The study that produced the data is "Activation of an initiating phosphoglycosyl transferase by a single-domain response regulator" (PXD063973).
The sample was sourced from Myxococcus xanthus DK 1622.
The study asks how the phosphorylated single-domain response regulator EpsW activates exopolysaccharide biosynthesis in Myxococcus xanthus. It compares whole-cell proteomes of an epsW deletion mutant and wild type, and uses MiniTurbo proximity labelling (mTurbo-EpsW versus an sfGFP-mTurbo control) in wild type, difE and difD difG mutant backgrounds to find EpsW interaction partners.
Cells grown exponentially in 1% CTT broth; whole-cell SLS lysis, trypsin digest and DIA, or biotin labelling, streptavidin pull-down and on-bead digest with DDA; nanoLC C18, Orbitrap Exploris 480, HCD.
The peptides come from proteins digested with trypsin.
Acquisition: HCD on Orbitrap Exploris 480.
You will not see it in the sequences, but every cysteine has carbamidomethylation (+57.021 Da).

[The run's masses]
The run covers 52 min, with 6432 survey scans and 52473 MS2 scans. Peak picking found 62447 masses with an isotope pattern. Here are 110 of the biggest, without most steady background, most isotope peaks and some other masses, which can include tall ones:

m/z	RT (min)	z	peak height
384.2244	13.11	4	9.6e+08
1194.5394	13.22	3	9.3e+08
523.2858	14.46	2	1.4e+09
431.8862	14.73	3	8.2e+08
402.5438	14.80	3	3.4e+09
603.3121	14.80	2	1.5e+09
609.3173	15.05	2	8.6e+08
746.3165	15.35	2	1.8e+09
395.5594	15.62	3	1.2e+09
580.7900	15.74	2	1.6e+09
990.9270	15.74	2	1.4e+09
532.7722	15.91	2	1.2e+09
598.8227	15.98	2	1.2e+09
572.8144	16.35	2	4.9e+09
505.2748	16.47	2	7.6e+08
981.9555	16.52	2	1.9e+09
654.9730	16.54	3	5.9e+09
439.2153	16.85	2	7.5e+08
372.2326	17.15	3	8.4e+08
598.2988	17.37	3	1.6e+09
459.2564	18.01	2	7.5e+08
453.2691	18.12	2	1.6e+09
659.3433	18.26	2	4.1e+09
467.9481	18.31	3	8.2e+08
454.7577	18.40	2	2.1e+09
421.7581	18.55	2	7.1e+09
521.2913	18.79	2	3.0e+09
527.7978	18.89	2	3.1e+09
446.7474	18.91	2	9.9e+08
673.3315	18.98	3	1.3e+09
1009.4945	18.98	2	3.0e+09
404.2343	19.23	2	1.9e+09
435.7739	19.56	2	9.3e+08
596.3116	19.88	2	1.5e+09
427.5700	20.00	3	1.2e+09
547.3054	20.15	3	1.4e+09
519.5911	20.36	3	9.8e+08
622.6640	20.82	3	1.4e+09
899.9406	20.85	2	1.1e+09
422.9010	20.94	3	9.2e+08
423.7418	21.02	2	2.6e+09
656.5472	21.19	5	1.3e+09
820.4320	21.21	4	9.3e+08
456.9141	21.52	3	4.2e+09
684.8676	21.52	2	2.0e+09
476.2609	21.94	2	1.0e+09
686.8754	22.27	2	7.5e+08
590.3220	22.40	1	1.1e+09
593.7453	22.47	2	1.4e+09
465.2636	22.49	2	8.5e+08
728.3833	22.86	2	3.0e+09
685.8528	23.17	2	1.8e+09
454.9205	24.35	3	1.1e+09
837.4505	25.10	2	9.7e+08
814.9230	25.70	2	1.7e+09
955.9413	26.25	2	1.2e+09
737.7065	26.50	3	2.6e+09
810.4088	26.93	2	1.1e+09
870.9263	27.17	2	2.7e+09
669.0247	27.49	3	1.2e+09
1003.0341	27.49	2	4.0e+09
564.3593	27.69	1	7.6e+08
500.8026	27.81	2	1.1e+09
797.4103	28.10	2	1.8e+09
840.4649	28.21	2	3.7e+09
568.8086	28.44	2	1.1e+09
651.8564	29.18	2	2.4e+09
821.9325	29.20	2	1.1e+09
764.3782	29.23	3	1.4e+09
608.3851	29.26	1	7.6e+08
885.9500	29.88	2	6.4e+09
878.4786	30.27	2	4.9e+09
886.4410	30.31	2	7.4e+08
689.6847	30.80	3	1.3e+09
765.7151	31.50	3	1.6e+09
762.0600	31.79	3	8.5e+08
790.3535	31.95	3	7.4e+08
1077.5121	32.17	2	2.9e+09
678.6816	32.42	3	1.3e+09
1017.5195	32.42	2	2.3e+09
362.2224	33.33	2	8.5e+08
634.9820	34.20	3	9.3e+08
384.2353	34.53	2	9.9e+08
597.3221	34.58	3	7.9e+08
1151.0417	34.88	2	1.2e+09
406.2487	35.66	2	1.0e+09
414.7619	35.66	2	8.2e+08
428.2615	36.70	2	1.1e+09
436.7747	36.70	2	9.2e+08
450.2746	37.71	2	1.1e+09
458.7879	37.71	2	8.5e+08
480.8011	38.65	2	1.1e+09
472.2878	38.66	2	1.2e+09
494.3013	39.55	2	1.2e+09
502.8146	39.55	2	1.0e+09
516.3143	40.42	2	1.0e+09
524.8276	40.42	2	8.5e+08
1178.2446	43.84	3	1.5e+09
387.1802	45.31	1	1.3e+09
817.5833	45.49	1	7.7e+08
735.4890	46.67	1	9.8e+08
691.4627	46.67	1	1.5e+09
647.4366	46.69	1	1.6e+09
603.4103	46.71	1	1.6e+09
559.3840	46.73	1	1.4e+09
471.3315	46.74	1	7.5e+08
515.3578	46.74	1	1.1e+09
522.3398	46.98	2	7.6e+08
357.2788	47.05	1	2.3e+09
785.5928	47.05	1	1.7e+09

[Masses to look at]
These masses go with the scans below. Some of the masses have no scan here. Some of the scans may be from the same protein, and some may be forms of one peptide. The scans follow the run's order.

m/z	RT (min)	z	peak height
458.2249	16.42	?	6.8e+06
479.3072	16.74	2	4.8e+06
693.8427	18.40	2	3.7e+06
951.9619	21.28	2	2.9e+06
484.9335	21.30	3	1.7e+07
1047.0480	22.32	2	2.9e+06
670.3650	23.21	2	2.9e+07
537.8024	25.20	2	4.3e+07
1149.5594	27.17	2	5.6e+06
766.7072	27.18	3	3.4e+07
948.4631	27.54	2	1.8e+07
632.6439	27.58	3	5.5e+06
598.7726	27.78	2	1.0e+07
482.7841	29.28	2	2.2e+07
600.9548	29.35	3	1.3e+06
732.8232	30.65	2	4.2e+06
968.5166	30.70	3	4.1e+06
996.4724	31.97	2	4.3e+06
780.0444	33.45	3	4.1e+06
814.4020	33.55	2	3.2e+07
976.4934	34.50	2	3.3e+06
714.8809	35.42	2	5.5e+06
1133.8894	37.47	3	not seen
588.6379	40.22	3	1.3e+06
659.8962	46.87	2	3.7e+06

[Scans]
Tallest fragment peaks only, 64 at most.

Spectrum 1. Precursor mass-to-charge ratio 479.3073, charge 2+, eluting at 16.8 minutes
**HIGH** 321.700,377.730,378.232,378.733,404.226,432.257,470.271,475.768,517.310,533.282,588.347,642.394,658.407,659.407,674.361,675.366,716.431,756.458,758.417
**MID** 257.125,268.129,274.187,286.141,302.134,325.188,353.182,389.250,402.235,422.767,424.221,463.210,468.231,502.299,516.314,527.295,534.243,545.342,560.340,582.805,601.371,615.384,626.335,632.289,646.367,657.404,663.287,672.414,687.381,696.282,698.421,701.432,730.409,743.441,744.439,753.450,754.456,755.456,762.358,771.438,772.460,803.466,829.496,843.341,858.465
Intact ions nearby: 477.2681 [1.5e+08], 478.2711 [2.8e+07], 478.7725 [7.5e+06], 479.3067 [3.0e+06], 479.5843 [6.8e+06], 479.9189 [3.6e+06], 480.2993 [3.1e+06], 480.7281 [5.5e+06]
Explained peaks: [(274.187, "y2"), (516.314, "y4"), (615.384, "y5"), (716.431, "y6"), (422.767, "y7^2+"), (698.421, "y6-H2O")]
Best hit: LKTVIEVR
Posterior probability: 90%

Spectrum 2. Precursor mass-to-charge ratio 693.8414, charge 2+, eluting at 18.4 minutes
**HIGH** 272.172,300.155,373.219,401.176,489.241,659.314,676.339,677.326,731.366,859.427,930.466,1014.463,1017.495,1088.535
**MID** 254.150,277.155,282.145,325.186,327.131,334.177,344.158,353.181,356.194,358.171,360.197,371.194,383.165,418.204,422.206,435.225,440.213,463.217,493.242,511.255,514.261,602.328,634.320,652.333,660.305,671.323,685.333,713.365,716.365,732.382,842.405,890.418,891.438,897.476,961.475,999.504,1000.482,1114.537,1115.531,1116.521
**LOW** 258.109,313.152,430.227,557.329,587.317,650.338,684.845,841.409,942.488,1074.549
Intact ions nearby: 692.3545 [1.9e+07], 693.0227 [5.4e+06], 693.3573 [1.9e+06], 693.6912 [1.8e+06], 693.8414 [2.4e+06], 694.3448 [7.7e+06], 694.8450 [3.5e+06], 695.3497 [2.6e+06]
Explained peaks: [(373.219, "y3"), (587.317, "y5"), (716.365, "y6"), (1116.521, "y9"), (671.323, "b5"), (1014.463, "b8"), (356.194, "y3-NH3"), (684.845, "precursor-H2O^2+"), (685.333, "precursor-NH3^2+")]
Best hit: NRVWDEVDPTR
Posterior probability: 90%

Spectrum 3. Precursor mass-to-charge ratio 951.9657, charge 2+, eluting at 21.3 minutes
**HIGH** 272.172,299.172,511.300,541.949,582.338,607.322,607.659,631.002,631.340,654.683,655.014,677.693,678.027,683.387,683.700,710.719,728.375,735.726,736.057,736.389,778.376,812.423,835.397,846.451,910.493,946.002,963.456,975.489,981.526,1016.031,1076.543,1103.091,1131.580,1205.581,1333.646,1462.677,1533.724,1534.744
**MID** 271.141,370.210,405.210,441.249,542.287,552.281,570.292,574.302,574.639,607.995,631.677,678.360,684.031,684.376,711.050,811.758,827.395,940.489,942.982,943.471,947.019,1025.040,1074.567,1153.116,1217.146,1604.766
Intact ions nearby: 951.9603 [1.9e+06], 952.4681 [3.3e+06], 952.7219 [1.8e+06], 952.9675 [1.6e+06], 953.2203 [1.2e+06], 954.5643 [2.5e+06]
Explained peaks: [(405.210, "y3"), (552.281, "y4"), (778.376, "y6"), (835.397, "y7"), (963.456, "y8"), (1076.543, "y9"), (1205.581, "y10"), (1333.646, "y11"), (1462.677, "y12"), (1533.724, "y13"), (1604.766, "y14"), (299.172, "b3"), (370.210, "b4"), (441.249, "b5"), (570.292, "b6"), (827.395, "b8"), (940.489, "b9"), (271.141, "internal AQA")]
Best hit: VAQAAEQELQGPEFTER
Posterior probability: 99%

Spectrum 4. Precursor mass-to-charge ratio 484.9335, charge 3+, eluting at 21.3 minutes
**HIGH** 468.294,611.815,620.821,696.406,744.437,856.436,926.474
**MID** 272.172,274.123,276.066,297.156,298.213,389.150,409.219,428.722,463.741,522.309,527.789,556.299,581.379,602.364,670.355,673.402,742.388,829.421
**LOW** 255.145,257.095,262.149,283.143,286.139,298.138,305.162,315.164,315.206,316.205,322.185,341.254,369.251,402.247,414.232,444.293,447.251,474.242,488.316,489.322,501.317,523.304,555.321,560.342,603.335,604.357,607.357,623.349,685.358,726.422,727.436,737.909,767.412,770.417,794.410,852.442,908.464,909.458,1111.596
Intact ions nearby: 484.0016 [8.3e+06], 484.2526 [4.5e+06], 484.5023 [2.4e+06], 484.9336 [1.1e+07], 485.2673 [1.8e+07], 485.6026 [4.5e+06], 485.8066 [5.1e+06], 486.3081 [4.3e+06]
Explained peaks: [(322.185, "y2"), (409.219, "y3"), (522.309, "y4"), (742.388, "y6"), (829.421, "y7"), (926.474, "y8"), (463.741, "y8^2+"), (527.789, "y9^2+"), (1111.596, "y10"), (556.299, "y10^2+"), (620.821, "y11^2+"), (670.355, "y12^2+"), (305.162, "y2-NH3"), (908.464, "y8-H2O"), (611.815, "y11-H2O^2+"), (286.139, "internal VEG"), (297.156, "internal EGK-H2O"), (315.164, "internal EGK"), (414.232, "internal VEGK")]
Best hit: IVEGKPSGYLSFR
Posterior probability: 99%

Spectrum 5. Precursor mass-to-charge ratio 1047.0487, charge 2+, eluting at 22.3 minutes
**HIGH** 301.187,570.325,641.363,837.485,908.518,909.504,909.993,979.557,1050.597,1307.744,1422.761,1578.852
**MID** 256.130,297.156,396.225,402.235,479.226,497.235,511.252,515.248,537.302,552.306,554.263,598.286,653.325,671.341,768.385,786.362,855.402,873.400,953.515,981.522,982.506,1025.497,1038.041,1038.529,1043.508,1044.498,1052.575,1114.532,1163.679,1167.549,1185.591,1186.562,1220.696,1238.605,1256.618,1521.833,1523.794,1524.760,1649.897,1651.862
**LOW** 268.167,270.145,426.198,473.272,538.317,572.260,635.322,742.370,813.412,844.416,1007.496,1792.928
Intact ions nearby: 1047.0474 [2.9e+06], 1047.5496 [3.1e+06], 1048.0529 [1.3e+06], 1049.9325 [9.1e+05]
Explained peaks: [(301.187, "y3"), (402.235, "y4"), (473.272, "y5"), (570.325, "y6"), (641.363, "y7"), (837.485, "y9"), (908.518, "y10"), (979.557, "y11"), (1050.597, "y12"), (1163.679, "y13"), (1220.696, "y14"), (1307.744, "y15"), (1422.761, "y16"), (1521.833, "y17"), (1578.852, "y18"), (1649.897, "y19"), (909.504, "y21^2+"), (515.248, "b6"), (572.260, "b7"), (671.341, "b8"), (786.362, "b9"), (873.400, "b10"), (1043.508, "b12"), (1114.532, "b13"), (1185.591, "b14"), (1256.618, "b15"), (1523.794, "b18"), (1792.928, "b21"), (552.306, "y6-H2O"), (426.198, "b5-H2O"), (497.235, "b6-H2O"), (554.263, "b7-H2O"), (653.325, "b8-H2O"), (1025.497, "b12-H2O"), (1167.549, "b14-H2O"), (1238.605, "b15-H2O"), (1038.041, "precursor-H2O^2+"), (1038.529, "precursor-NH3^2+"), (256.130, "internal SPA"), (268.167, "internal APV"), (270.145, "internal PAT"), (297.156, "internal PAAG"), (396.225, "internal PAAGV"), (511.252, "internal PAAGVD"), (537.302, "internal PVAPAT")]
Best hit: TSSPAAGVDSGIAAAPVAPATPGK
Posterior probability: 99%

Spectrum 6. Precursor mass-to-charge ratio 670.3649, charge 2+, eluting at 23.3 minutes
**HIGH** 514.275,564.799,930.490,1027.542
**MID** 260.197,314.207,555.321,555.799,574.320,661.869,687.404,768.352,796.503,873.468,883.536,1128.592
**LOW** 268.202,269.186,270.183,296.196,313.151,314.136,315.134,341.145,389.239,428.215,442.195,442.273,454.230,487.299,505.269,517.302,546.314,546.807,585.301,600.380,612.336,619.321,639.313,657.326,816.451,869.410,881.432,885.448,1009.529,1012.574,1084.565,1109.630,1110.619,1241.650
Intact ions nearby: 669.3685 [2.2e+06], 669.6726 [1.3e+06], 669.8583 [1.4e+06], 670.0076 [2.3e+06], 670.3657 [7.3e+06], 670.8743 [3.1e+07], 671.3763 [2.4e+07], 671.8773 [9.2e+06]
Explained peaks: [(487.299, "y4"), (600.380, "y5"), (796.503, "y7"), (883.536, "y8"), (442.273, "y8^2+"), (1012.574, "y9"), (1109.630, "y10"), (555.321, "y10^2+"), (546.314, "y10-H2O^2+"), (546.807, "y10-NH3^2+")]
Best hit: ETPESPVIALQR
Posterior probability: 90%

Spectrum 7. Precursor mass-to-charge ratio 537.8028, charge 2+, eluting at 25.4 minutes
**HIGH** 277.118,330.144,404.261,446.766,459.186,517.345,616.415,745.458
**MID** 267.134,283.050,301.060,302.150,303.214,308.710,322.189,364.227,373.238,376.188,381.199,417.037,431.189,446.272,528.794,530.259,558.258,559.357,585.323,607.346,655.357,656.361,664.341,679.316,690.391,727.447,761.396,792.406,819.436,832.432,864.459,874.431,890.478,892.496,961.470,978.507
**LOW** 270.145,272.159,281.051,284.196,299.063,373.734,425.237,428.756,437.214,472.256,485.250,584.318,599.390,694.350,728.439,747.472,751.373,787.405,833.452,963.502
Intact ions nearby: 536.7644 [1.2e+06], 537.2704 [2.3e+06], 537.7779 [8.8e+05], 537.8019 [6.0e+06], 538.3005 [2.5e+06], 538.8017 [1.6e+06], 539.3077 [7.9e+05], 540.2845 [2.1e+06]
Explained peaks: [(446.272, "y4"), (559.357, "y5"), (690.391, "y6"), (819.436, "y7"), (890.478, "y8"), (472.256, "y9-H2O^2+"), (528.794, "precursor-H2O^2+")]
Best hit: LAAEMLAISR
Posterior probability: 80%
Alternative assignments: anything else - 20%

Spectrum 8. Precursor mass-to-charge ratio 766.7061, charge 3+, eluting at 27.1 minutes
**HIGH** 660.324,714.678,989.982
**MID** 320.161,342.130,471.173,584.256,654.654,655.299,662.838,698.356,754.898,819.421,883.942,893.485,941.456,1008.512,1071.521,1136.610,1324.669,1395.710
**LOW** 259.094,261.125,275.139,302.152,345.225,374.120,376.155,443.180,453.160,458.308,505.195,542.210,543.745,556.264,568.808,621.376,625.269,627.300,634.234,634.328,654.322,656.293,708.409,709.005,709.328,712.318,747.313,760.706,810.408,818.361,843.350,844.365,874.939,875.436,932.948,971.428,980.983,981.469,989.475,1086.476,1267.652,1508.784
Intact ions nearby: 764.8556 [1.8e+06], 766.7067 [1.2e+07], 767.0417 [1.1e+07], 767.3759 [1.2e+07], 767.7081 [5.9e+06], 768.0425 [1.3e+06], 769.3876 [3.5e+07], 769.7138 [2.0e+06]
Explained peaks: [(345.225, "y3"), (458.308, "y4"), (621.376, "y5"), (708.409, "y6"), (893.485, "y8"), (1008.512, "y9"), (1136.610, "y10"), (568.808, "y10^2+"), (1267.652, "y11"), (634.328, "y11^2+"), (1324.669, "y12"), (662.838, "y12^2+"), (1395.710, "y13"), (698.356, "y13^2+"), (1508.784, "y14"), (754.898, "y14^2+"), (819.421, "y15^2+"), (883.942, "y16^2+"), (941.456, "y17^2+"), (989.982, "y18^2+"), (660.324, "y18^3+"), (1071.521, "y19^2+"), (714.678, "y19^3+"), (320.161, "b3"), (654.322, "y12-NH3^2+"), (810.408, "y15-H2O^2+"), (874.939, "y16-H2O^2+"), (875.436, "y16-NH3^2+"), (932.948, "y17-NH3^2+"), (980.983, "y18-H2O^2+"), (981.469, "y18-NH3^2+"), (302.152, "b3-H2O"), (760.706, "precursor-H2O^3+"), (259.094, "internal EE"), (261.125, "internal YP"), (342.130, "internal PDE"), (374.120, "internal DEE"), (471.173, "internal PDEE"), (505.195, "internal YPDE"), (584.256, "internal PDEEI"), (655.299, "internal PDEEIA")]
Best hit: GVYPDEEIAGMKDQGSYLGLR
Posterior probability: 99%

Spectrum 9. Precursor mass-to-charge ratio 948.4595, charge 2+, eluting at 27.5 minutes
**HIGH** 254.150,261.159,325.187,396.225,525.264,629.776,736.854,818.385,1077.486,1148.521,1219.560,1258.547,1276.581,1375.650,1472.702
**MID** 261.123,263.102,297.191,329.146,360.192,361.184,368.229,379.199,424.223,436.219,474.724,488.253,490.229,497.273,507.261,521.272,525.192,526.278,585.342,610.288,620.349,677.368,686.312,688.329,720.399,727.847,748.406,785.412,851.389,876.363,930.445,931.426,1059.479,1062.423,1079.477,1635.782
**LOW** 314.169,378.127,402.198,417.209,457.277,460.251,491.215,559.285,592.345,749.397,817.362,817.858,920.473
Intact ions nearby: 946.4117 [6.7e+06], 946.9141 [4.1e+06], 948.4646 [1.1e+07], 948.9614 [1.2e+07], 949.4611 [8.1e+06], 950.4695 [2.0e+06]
Explained peaks: [(361.184, "y3"), (490.229, "y4"), (851.389, "y7"), (474.724, "y8^2+"), (1077.486, "y9"), (1148.521, "y10"), (1219.560, "y11"), (610.288, "y11^2+"), (1276.581, "y12"), (1375.650, "y13"), (688.329, "y13^2+"), (1472.702, "y14"), (736.854, "y14^2+"), (818.385, "y15^2+"), (261.159, "b2"), (424.223, "b3"), (521.272, "b4"), (620.349, "b5"), (677.368, "b6"), (748.406, "b7"), (1059.479, "y9-H2O"), (727.847, "y14-H2O^2+"), (396.225, "a3"), (254.150, "internal PVG"), (261.123, "internal YP"), (325.187, "internal PVGA"), (329.146, "internal GAAE"), (360.192, "internal YPV"), (491.215, "internal PTYE"), (525.264, "internal PVGAAE")]
Best hit: FLYPVGAAEPPTYEGER
Posterior probability: 99%

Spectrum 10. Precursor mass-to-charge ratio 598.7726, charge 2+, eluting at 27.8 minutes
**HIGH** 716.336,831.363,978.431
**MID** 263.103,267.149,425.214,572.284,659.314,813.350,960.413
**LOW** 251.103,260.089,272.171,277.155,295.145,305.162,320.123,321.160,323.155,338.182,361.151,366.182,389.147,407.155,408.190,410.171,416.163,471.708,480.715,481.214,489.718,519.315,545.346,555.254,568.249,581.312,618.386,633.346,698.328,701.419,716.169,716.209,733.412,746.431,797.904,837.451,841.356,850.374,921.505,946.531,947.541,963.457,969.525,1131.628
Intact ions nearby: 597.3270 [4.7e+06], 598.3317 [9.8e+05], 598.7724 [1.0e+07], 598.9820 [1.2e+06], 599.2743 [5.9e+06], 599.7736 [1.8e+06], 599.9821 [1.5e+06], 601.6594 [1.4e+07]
Explained peaks: [(338.182, "y2"), (425.214, "y3"), (572.284, "y4"), (659.314, "y5"), (716.336, "y6"), (831.363, "y7"), (978.431, "y8"), (489.718, "y8^2+"), (366.182, "b3"), (408.190, "y3-NH3"), (555.254, "y4-NH3"), (698.328, "y6-H2O"), (813.350, "y7-H2O"), (960.413, "y8-H2O"), (480.715, "y8-H2O^2+"), (841.356, "b8-H2O"), (251.103, "internal SY"), (260.089, "internal DGS"), (263.103, "internal FD"), (267.149, "internal FF-CO"), (295.145, "internal FF"), (320.123, "internal FDG"), (407.155, "internal FDGS"), (410.171, "internal FFD"), (481.214, "y8-H2O^2+ 13C")]
Best hit: AFFDGSFSYR
Posterior probability: 99%

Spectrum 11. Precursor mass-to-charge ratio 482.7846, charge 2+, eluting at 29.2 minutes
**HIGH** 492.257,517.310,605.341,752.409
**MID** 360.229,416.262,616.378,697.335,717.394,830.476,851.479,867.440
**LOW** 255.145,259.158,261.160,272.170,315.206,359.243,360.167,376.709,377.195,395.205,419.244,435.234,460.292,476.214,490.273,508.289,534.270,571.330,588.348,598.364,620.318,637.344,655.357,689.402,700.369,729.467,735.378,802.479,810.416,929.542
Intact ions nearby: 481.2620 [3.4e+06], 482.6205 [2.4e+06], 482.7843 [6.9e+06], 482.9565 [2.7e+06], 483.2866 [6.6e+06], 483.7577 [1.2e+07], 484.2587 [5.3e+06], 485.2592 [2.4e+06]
Explained peaks: [(272.170, "y2"), (435.234, "y3"), (492.257, "y4"), (605.341, "y5"), (752.409, "y6"), (376.709, "y6^2+"), (851.479, "y7"), (360.229, "b3"), (255.145, "y2-NH3"), (735.378, "y6-NH3"), (261.160, "internal FL"), (377.195, "internal GYR")]
Best hit: LVFLGYRP
Posterior probability: 99%

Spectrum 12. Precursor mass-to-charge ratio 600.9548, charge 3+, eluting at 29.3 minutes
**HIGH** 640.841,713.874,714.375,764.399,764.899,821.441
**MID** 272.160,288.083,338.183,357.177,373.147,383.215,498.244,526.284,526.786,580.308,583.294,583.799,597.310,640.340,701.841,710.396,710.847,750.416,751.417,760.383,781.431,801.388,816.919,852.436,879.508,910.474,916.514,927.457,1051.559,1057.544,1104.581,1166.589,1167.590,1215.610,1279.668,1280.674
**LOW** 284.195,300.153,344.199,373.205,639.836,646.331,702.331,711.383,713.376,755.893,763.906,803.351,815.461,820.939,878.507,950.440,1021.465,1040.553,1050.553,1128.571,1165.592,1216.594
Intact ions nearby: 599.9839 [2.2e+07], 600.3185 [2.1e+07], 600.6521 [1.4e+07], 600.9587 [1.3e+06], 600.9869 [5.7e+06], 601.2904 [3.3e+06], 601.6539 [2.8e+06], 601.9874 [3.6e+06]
Explained peaks: [(383.215, "y3"), (498.244, "y4"), (597.310, "y5"), (710.396, "y6"), (781.431, "y7"), (910.474, "y8"), (1057.544, "y9"), (1128.571, "y10"), (1215.610, "y11"), (801.388, "y15^2+"), (764.399, "y7-NH3")]
Best hit: AQDGDVSAFEALVDAHR
Posterior probability: 99%
Likely interfering peptide: SAITFIDGDKGILEYR/3 at m/z 599.98, with b3 272.160, y2 338.183, y4 580.308, y6 750.416, y7 878.507, y9 1050.553, y10 1165.592

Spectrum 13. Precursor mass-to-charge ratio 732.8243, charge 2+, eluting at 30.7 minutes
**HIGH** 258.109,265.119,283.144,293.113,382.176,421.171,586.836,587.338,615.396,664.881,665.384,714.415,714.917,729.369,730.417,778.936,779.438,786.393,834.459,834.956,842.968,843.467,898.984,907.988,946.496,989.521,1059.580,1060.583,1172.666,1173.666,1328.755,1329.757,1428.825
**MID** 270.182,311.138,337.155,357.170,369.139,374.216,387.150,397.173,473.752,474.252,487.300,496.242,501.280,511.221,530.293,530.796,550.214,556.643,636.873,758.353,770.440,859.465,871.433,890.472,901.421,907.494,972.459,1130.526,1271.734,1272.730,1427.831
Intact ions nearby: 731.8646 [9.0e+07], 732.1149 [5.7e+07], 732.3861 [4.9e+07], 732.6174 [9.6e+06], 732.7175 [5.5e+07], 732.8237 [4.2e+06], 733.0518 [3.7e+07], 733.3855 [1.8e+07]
Explained peaks: none
Best hit: unidentified
Some peaks fit a peptide that may have been co-isolated: AFYEQEVGVLISEDKLQAR/3 at m/z 732.38, with y3 374.216, b3 382.176, y4 487.300, b4 511.221, y5 615.396, y6 730.417, y7 859.465, y8 946.496, y9 1059.580, y10 1172.666, y11 1271.734, y12 1328.755, y13 1427.831

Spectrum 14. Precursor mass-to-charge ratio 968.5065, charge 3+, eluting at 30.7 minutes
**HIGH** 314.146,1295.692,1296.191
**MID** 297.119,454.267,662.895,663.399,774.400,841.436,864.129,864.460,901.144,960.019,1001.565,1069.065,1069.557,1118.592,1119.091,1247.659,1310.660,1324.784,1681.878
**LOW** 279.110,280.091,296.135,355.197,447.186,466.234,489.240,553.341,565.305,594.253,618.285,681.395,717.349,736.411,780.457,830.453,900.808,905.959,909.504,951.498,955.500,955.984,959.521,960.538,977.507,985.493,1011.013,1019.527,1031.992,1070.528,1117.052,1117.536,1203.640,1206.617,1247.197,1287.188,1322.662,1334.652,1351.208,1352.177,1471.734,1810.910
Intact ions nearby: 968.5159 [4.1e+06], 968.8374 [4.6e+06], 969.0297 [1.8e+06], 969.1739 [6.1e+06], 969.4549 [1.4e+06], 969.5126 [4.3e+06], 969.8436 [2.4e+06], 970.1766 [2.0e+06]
Explained peaks: [(489.240, "y4"), (618.285, "y5"), (717.349, "y6"), (830.453, "y7"), (977.507, "y8"), (1206.617, "y10"), (1334.652, "y11"), (1471.734, "y12"), (1681.878, "y14"), (841.436, "y14^2+"), (1810.910, "y15"), (905.959, "y15^2+"), (955.500, "y16^2+"), (1019.527, "y17^2+"), (1069.065, "y18^2+"), (1118.592, "y19^2+"), (1203.640, "y21^2+"), (1295.692, "y23^2+"), (864.129, "y23^3+"), (314.146, "b3"), (1011.013, "y17-NH3^2+"), (1287.188, "y23-NH3^2+"), (1351.208, "y24-NH3^2+"), (296.135, "b3-H2O"), (297.119, "b3-NH3"), (355.197, "internal PSGL"), (454.267, "internal PSGLV"), (864.460, "y23^3+ 13C"), (1119.091, "y19^2+ 13C"), (1296.191, "y23^2+ 13C")]
Best hit: NAQPSGLVVQVEPLHQTQFIVENAER
Posterior probability: 99%

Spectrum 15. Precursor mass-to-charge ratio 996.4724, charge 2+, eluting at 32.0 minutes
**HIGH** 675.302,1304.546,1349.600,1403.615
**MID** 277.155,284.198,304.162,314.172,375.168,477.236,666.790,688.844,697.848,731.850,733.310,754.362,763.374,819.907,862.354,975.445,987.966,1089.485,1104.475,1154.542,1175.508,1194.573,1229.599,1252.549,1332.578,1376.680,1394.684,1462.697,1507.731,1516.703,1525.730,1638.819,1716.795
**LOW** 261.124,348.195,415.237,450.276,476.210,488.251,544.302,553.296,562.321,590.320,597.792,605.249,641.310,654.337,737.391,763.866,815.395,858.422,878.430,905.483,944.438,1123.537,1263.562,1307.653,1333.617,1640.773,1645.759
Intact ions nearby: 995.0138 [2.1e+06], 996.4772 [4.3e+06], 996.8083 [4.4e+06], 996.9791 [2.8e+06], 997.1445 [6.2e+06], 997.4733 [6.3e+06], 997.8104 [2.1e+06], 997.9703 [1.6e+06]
Explained peaks: none
Best hit: no peptide assigned

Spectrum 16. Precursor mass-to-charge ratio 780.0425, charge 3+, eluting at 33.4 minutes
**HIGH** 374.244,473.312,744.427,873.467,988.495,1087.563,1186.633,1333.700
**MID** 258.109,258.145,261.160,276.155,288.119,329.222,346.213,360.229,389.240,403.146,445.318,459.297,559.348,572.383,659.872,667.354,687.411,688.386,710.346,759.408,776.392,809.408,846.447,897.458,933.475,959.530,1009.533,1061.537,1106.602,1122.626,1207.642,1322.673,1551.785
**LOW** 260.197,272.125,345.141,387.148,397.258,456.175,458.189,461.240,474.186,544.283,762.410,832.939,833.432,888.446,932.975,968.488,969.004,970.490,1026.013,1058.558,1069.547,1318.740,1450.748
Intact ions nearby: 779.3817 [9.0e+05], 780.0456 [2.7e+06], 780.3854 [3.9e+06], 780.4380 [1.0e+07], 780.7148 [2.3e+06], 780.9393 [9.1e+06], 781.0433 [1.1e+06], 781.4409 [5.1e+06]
Explained peaks: [(260.197, "y2"), (397.258, "y3"), (688.386, "y5"), (759.408, "y6"), (846.447, "y7"), (959.530, "y8"), (1106.602, "y9"), (1207.642, "y10"), (1322.673, "y11"), (1450.748, "y12"), (1551.785, "y13"), (776.392, "y13^2+"), (832.939, "y14^2+"), (897.458, "y15^2+"), (932.975, "y16^2+"), (968.488, "y17^2+"), (1026.013, "y18^2+"), (1061.537, "y19^2+"), (288.119, "b3"), (403.146, "b4"), (474.186, "b5"), (888.446, "y15-H2O^2+"), (456.175, "b5-H2O"), (933.475, "y16^2+ 13C")]
Best hit: SEADAAEITQDTFLSAYQHLK
Posterior probability: 99%
Likely interfering peptide: LLFVVDEGQGLIEK/2 at m/z 780.44, with y2 276.155, b3 374.244, y3 389.240, b4 473.312, y5 559.348, b5 572.383, b6 687.411, y7 744.427, b8 873.467, y9 988.495, b10 1058.558, y10 1087.563, y11 1186.633, y12 1333.700

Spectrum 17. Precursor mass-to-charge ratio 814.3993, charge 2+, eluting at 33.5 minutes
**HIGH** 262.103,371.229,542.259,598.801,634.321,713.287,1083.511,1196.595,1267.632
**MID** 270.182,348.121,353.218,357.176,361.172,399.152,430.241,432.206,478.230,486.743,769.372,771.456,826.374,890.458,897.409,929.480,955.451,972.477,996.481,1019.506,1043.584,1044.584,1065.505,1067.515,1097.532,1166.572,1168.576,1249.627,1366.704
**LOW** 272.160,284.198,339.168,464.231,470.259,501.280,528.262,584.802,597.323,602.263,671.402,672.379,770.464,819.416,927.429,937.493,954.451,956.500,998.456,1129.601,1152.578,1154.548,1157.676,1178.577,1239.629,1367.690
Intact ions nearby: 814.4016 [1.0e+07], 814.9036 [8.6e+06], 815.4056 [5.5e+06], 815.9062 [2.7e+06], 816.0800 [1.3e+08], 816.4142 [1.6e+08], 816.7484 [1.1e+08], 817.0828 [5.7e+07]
Explained peaks: [(262.103, "y3"), (361.172, "y4"), (432.206, "y5"), (270.182, "b3"), (371.229, "b4"), (597.323, "b6"), (769.372, "b8"), (955.451, "b9"), (1083.511, "b10"), (1196.595, "b11"), (1267.632, "b12"), (1366.704, "b13"), (353.218, "b4-H2O"), (1065.505, "b10-H2O"), (1178.577, "b11-H2O"), (1249.627, "b12-H2O"), (1239.629, "a12"), (272.160, "internal GIT"), (284.198, "internal IAV"), (399.152, "internal PEGD"), (713.287, "internal PEGDWQ")]
Best hit: VGITPEGDWQIAVAGD
Posterior probability: 99%
Likely interfering peptide: SEMLFEASLEDISR/2 at m/z 813.89, with b3 348.121, y7 819.416, y8 890.458, y9 1019.506, y10 1166.572

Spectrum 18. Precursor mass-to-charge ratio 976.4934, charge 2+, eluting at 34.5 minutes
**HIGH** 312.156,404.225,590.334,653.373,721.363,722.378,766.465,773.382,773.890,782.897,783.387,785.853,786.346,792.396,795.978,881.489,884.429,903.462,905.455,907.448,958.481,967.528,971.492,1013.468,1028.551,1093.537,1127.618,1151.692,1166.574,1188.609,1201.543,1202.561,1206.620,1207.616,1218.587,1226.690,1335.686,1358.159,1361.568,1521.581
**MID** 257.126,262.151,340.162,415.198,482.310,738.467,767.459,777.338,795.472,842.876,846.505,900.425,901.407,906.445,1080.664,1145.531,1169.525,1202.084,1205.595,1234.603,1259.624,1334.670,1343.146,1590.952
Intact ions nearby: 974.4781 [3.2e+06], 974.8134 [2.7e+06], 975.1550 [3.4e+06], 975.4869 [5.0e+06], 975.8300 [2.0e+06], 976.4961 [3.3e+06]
Explained peaks: none
Best hit: no peptide assigned

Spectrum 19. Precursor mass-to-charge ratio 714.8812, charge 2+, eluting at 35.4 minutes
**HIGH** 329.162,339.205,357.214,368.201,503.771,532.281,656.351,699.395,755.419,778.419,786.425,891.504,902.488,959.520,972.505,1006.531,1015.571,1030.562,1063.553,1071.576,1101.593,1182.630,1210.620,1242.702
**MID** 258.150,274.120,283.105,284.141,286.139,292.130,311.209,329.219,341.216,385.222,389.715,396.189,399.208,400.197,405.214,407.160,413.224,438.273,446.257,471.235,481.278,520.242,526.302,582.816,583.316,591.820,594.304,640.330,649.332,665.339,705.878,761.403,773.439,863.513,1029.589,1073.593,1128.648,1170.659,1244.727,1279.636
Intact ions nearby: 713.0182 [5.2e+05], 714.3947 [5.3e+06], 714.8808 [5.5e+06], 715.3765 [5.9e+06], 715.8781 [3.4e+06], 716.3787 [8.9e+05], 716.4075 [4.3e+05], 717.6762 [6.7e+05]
Explained peaks: [(368.201, "b3"), (594.304, "b5"), (665.339, "b6"), (778.419, "b7"), (389.715, "b7^2+"), (891.504, "b8"), (446.257, "b8^2+"), (1006.531, "b9"), (503.771, "b9^2+"), (1063.553, "b10"), (532.281, "b10^2+"), (1210.620, "b11"), (649.332, "b12^2+"), (405.214, "y4-H2O"), (520.242, "y5-H2O"), (761.403, "b7-NH3"), (1279.636, "b12-H2O"), (640.330, "b12-H2O^2+"), (863.513, "a8"), (1182.630, "a11"), (705.878, "precursor-H2O^2+"), (274.120, "internal GFS-H2O"), (286.139, "internal LDG"), (292.130, "internal GFS"), (407.160, "internal DGFS")]
Best hit: NPRPEALLDGFSL
Posterior probability: 99%

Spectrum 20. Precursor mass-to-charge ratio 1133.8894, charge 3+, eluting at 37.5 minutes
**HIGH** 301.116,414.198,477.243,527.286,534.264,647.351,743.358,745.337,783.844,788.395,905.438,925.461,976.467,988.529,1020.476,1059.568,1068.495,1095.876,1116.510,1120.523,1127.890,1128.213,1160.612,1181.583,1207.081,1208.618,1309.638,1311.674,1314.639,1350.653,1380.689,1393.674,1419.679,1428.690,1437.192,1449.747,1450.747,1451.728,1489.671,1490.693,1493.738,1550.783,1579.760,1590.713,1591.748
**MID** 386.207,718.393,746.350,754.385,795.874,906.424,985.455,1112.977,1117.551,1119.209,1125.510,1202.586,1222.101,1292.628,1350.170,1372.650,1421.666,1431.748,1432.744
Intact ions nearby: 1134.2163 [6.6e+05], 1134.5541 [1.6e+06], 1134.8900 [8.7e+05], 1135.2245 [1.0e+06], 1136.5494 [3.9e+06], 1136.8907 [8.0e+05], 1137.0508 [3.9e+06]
Explained peaks: [(477.243, "y4"), (534.264, "y5"), (647.351, "y6"), (905.438, "y8"), (1068.495, "y9"), (1181.583, "y10"), (1309.638, "y11"), (1380.689, "y12"), (1451.728, "y13"), (1550.783, "y14"), (1579.760, "y30^2+"), (1449.747, "b15"), (925.461, "b19^2+"), (1292.628, "y11-NH3"), (1493.738, "y28-H2O^2+"), (976.467, "b11-H2O"), (1431.748, "b15-H2O"), (1432.744, "b15-NH3"), (1127.890, "precursor-H2O^3+"), (1128.213, "precursor-NH3^3+"), (414.198, "internal TQPS"), (1450.747, "b15 13C")]
Best hit: AAVPGEGAFHGLLTQPSSEVAAQLYEELGSSQR
Posterior probability: 90%

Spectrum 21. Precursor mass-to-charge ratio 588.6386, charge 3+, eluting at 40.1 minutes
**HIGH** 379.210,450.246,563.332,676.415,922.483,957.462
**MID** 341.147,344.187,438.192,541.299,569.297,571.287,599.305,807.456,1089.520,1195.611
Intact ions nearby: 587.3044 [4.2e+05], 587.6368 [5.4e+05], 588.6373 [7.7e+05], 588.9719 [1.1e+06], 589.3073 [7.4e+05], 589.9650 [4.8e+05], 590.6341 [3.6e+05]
Explained peaks: [(379.210, "y3"), (450.246, "y4"), (563.332, "y5"), (676.415, "y6"), (807.456, "y7"), (922.483, "y8"), (1195.611, "y11"), (569.297, "b6"), (957.462, "b10"), (341.147, "b4-H2O"), (541.299, "a6"), (599.305, "internal PISSVD")]
Best hit: AASEPISSVDMLLAGFR
Posterior probability: 90%

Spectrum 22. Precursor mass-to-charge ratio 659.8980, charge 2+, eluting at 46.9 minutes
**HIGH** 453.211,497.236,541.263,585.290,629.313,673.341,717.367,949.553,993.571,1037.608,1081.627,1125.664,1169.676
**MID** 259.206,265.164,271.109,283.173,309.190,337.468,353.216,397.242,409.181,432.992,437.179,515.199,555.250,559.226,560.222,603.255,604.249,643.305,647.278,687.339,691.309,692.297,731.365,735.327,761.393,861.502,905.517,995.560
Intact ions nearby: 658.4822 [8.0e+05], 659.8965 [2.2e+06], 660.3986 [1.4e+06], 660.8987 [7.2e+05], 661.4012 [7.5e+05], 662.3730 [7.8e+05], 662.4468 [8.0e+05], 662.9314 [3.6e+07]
Explained peaks: none
Best hit: none found

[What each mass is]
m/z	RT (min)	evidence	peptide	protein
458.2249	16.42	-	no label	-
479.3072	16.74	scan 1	LKTVIEVR	Glutamate--cysteine ligase (Q1D080)
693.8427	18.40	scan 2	NRVWDEVDPTR	Glutamate--cysteine ligase (Q1D080)
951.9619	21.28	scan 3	VAQAAEQELQGPEFTER	RNA polymerase sigma-70 factor, ECF subfamily (Q1CYD9)
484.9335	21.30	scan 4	IVEGKPSGYLSFR	Glutamate--cysteine ligase (Q1D080)
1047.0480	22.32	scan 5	TSSPAAGVDSGIAAAPVAPATPGK	Uncharacterized protein (Q1D208)
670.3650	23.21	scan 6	ETPESPVIALQR	Glutamate--cysteine ligase (Q1D080)
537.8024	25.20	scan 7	LAAEMLAISR (uncertain)	Glutamate--cysteine ligase (Q1D080), if the peptide is right
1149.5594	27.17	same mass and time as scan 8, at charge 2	GVYPDEEIAGMKDQGSYLGLR	Uncharacterized protein (Q1D208)
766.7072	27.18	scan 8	GVYPDEEIAGMKDQGSYLGLR	Uncharacterized protein (Q1D208)
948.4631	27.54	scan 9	FLYPVGAAEPPTYEGER	Glutamate--cysteine ligase (Q1D080)
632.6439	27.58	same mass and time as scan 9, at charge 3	FLYPVGAAEPPTYEGER	Glutamate--cysteine ligase (Q1D080)
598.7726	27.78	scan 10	AFFDGSFSYR	Glutamate--cysteine ligase (Q1D080)
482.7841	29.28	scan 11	LVFLGYRP	Glutamate--cysteine ligase (Q1D080)
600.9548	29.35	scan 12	AQDGDVSAFEALVDAHR	RNA polymerase sigma-70 factor, ECF subfamily (Q1CYD9)
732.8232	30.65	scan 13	no label	-
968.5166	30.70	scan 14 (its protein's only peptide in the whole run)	NAQPSGLVVQVEPLHQTQFIVENAER	Pilus formation protein N-terminal domain-containing protein (Q1DCJ6) (rests on one peptide)
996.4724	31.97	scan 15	no label	-
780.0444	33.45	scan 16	SEADAAEITQDTFLSAYQHLK	RNA polymerase sigma-70 factor, ECF subfamily (Q1CYD9)
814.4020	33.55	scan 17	VGITPEGDWQIAVAGD	Uncharacterized protein (Q1D208)
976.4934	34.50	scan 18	no label	-
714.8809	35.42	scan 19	NPRPEALLDGFSL	Glutamate--cysteine ligase (Q1D080)
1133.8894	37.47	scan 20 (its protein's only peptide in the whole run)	AAVPGEGAFHGLLTQPSSEVAAQLYEELGSSQR	Cyclic nucleotide-binding domain protein (Q1D511) (rests on one peptide)
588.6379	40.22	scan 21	AASEPISSVDMLLAGFR	Glutamate--cysteine ligase (Q1D080)
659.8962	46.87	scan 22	no label	-

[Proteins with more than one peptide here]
- Scans 1, 2, 4, 6, 9, 10, 11, 19 and 21: 9 peptides of Glutamate--cysteine ligase (MXAN_5806, Q1D080). These scans cover residues 8-24, 42-58, 77-88, 136-143, 217-240, 246-255, 313-320 and 433-445 of its 445 residues. Scan 7 may belong here too.
- Scans 3, 12 and 16: 3 peptides of RNA polymerase sigma-70 factor, ECF subfamily (MXAN_6461, Q1CYD9). These scans cover residues 30-46, 59-79 and 108-124 of its 217 residues.
- Scans 5, 8 and 17: 3 peptides of Uncharacterized protein (MXAN_5162, Q1D208). These scans cover residues 59-82 and 247-283 of its 283 residues.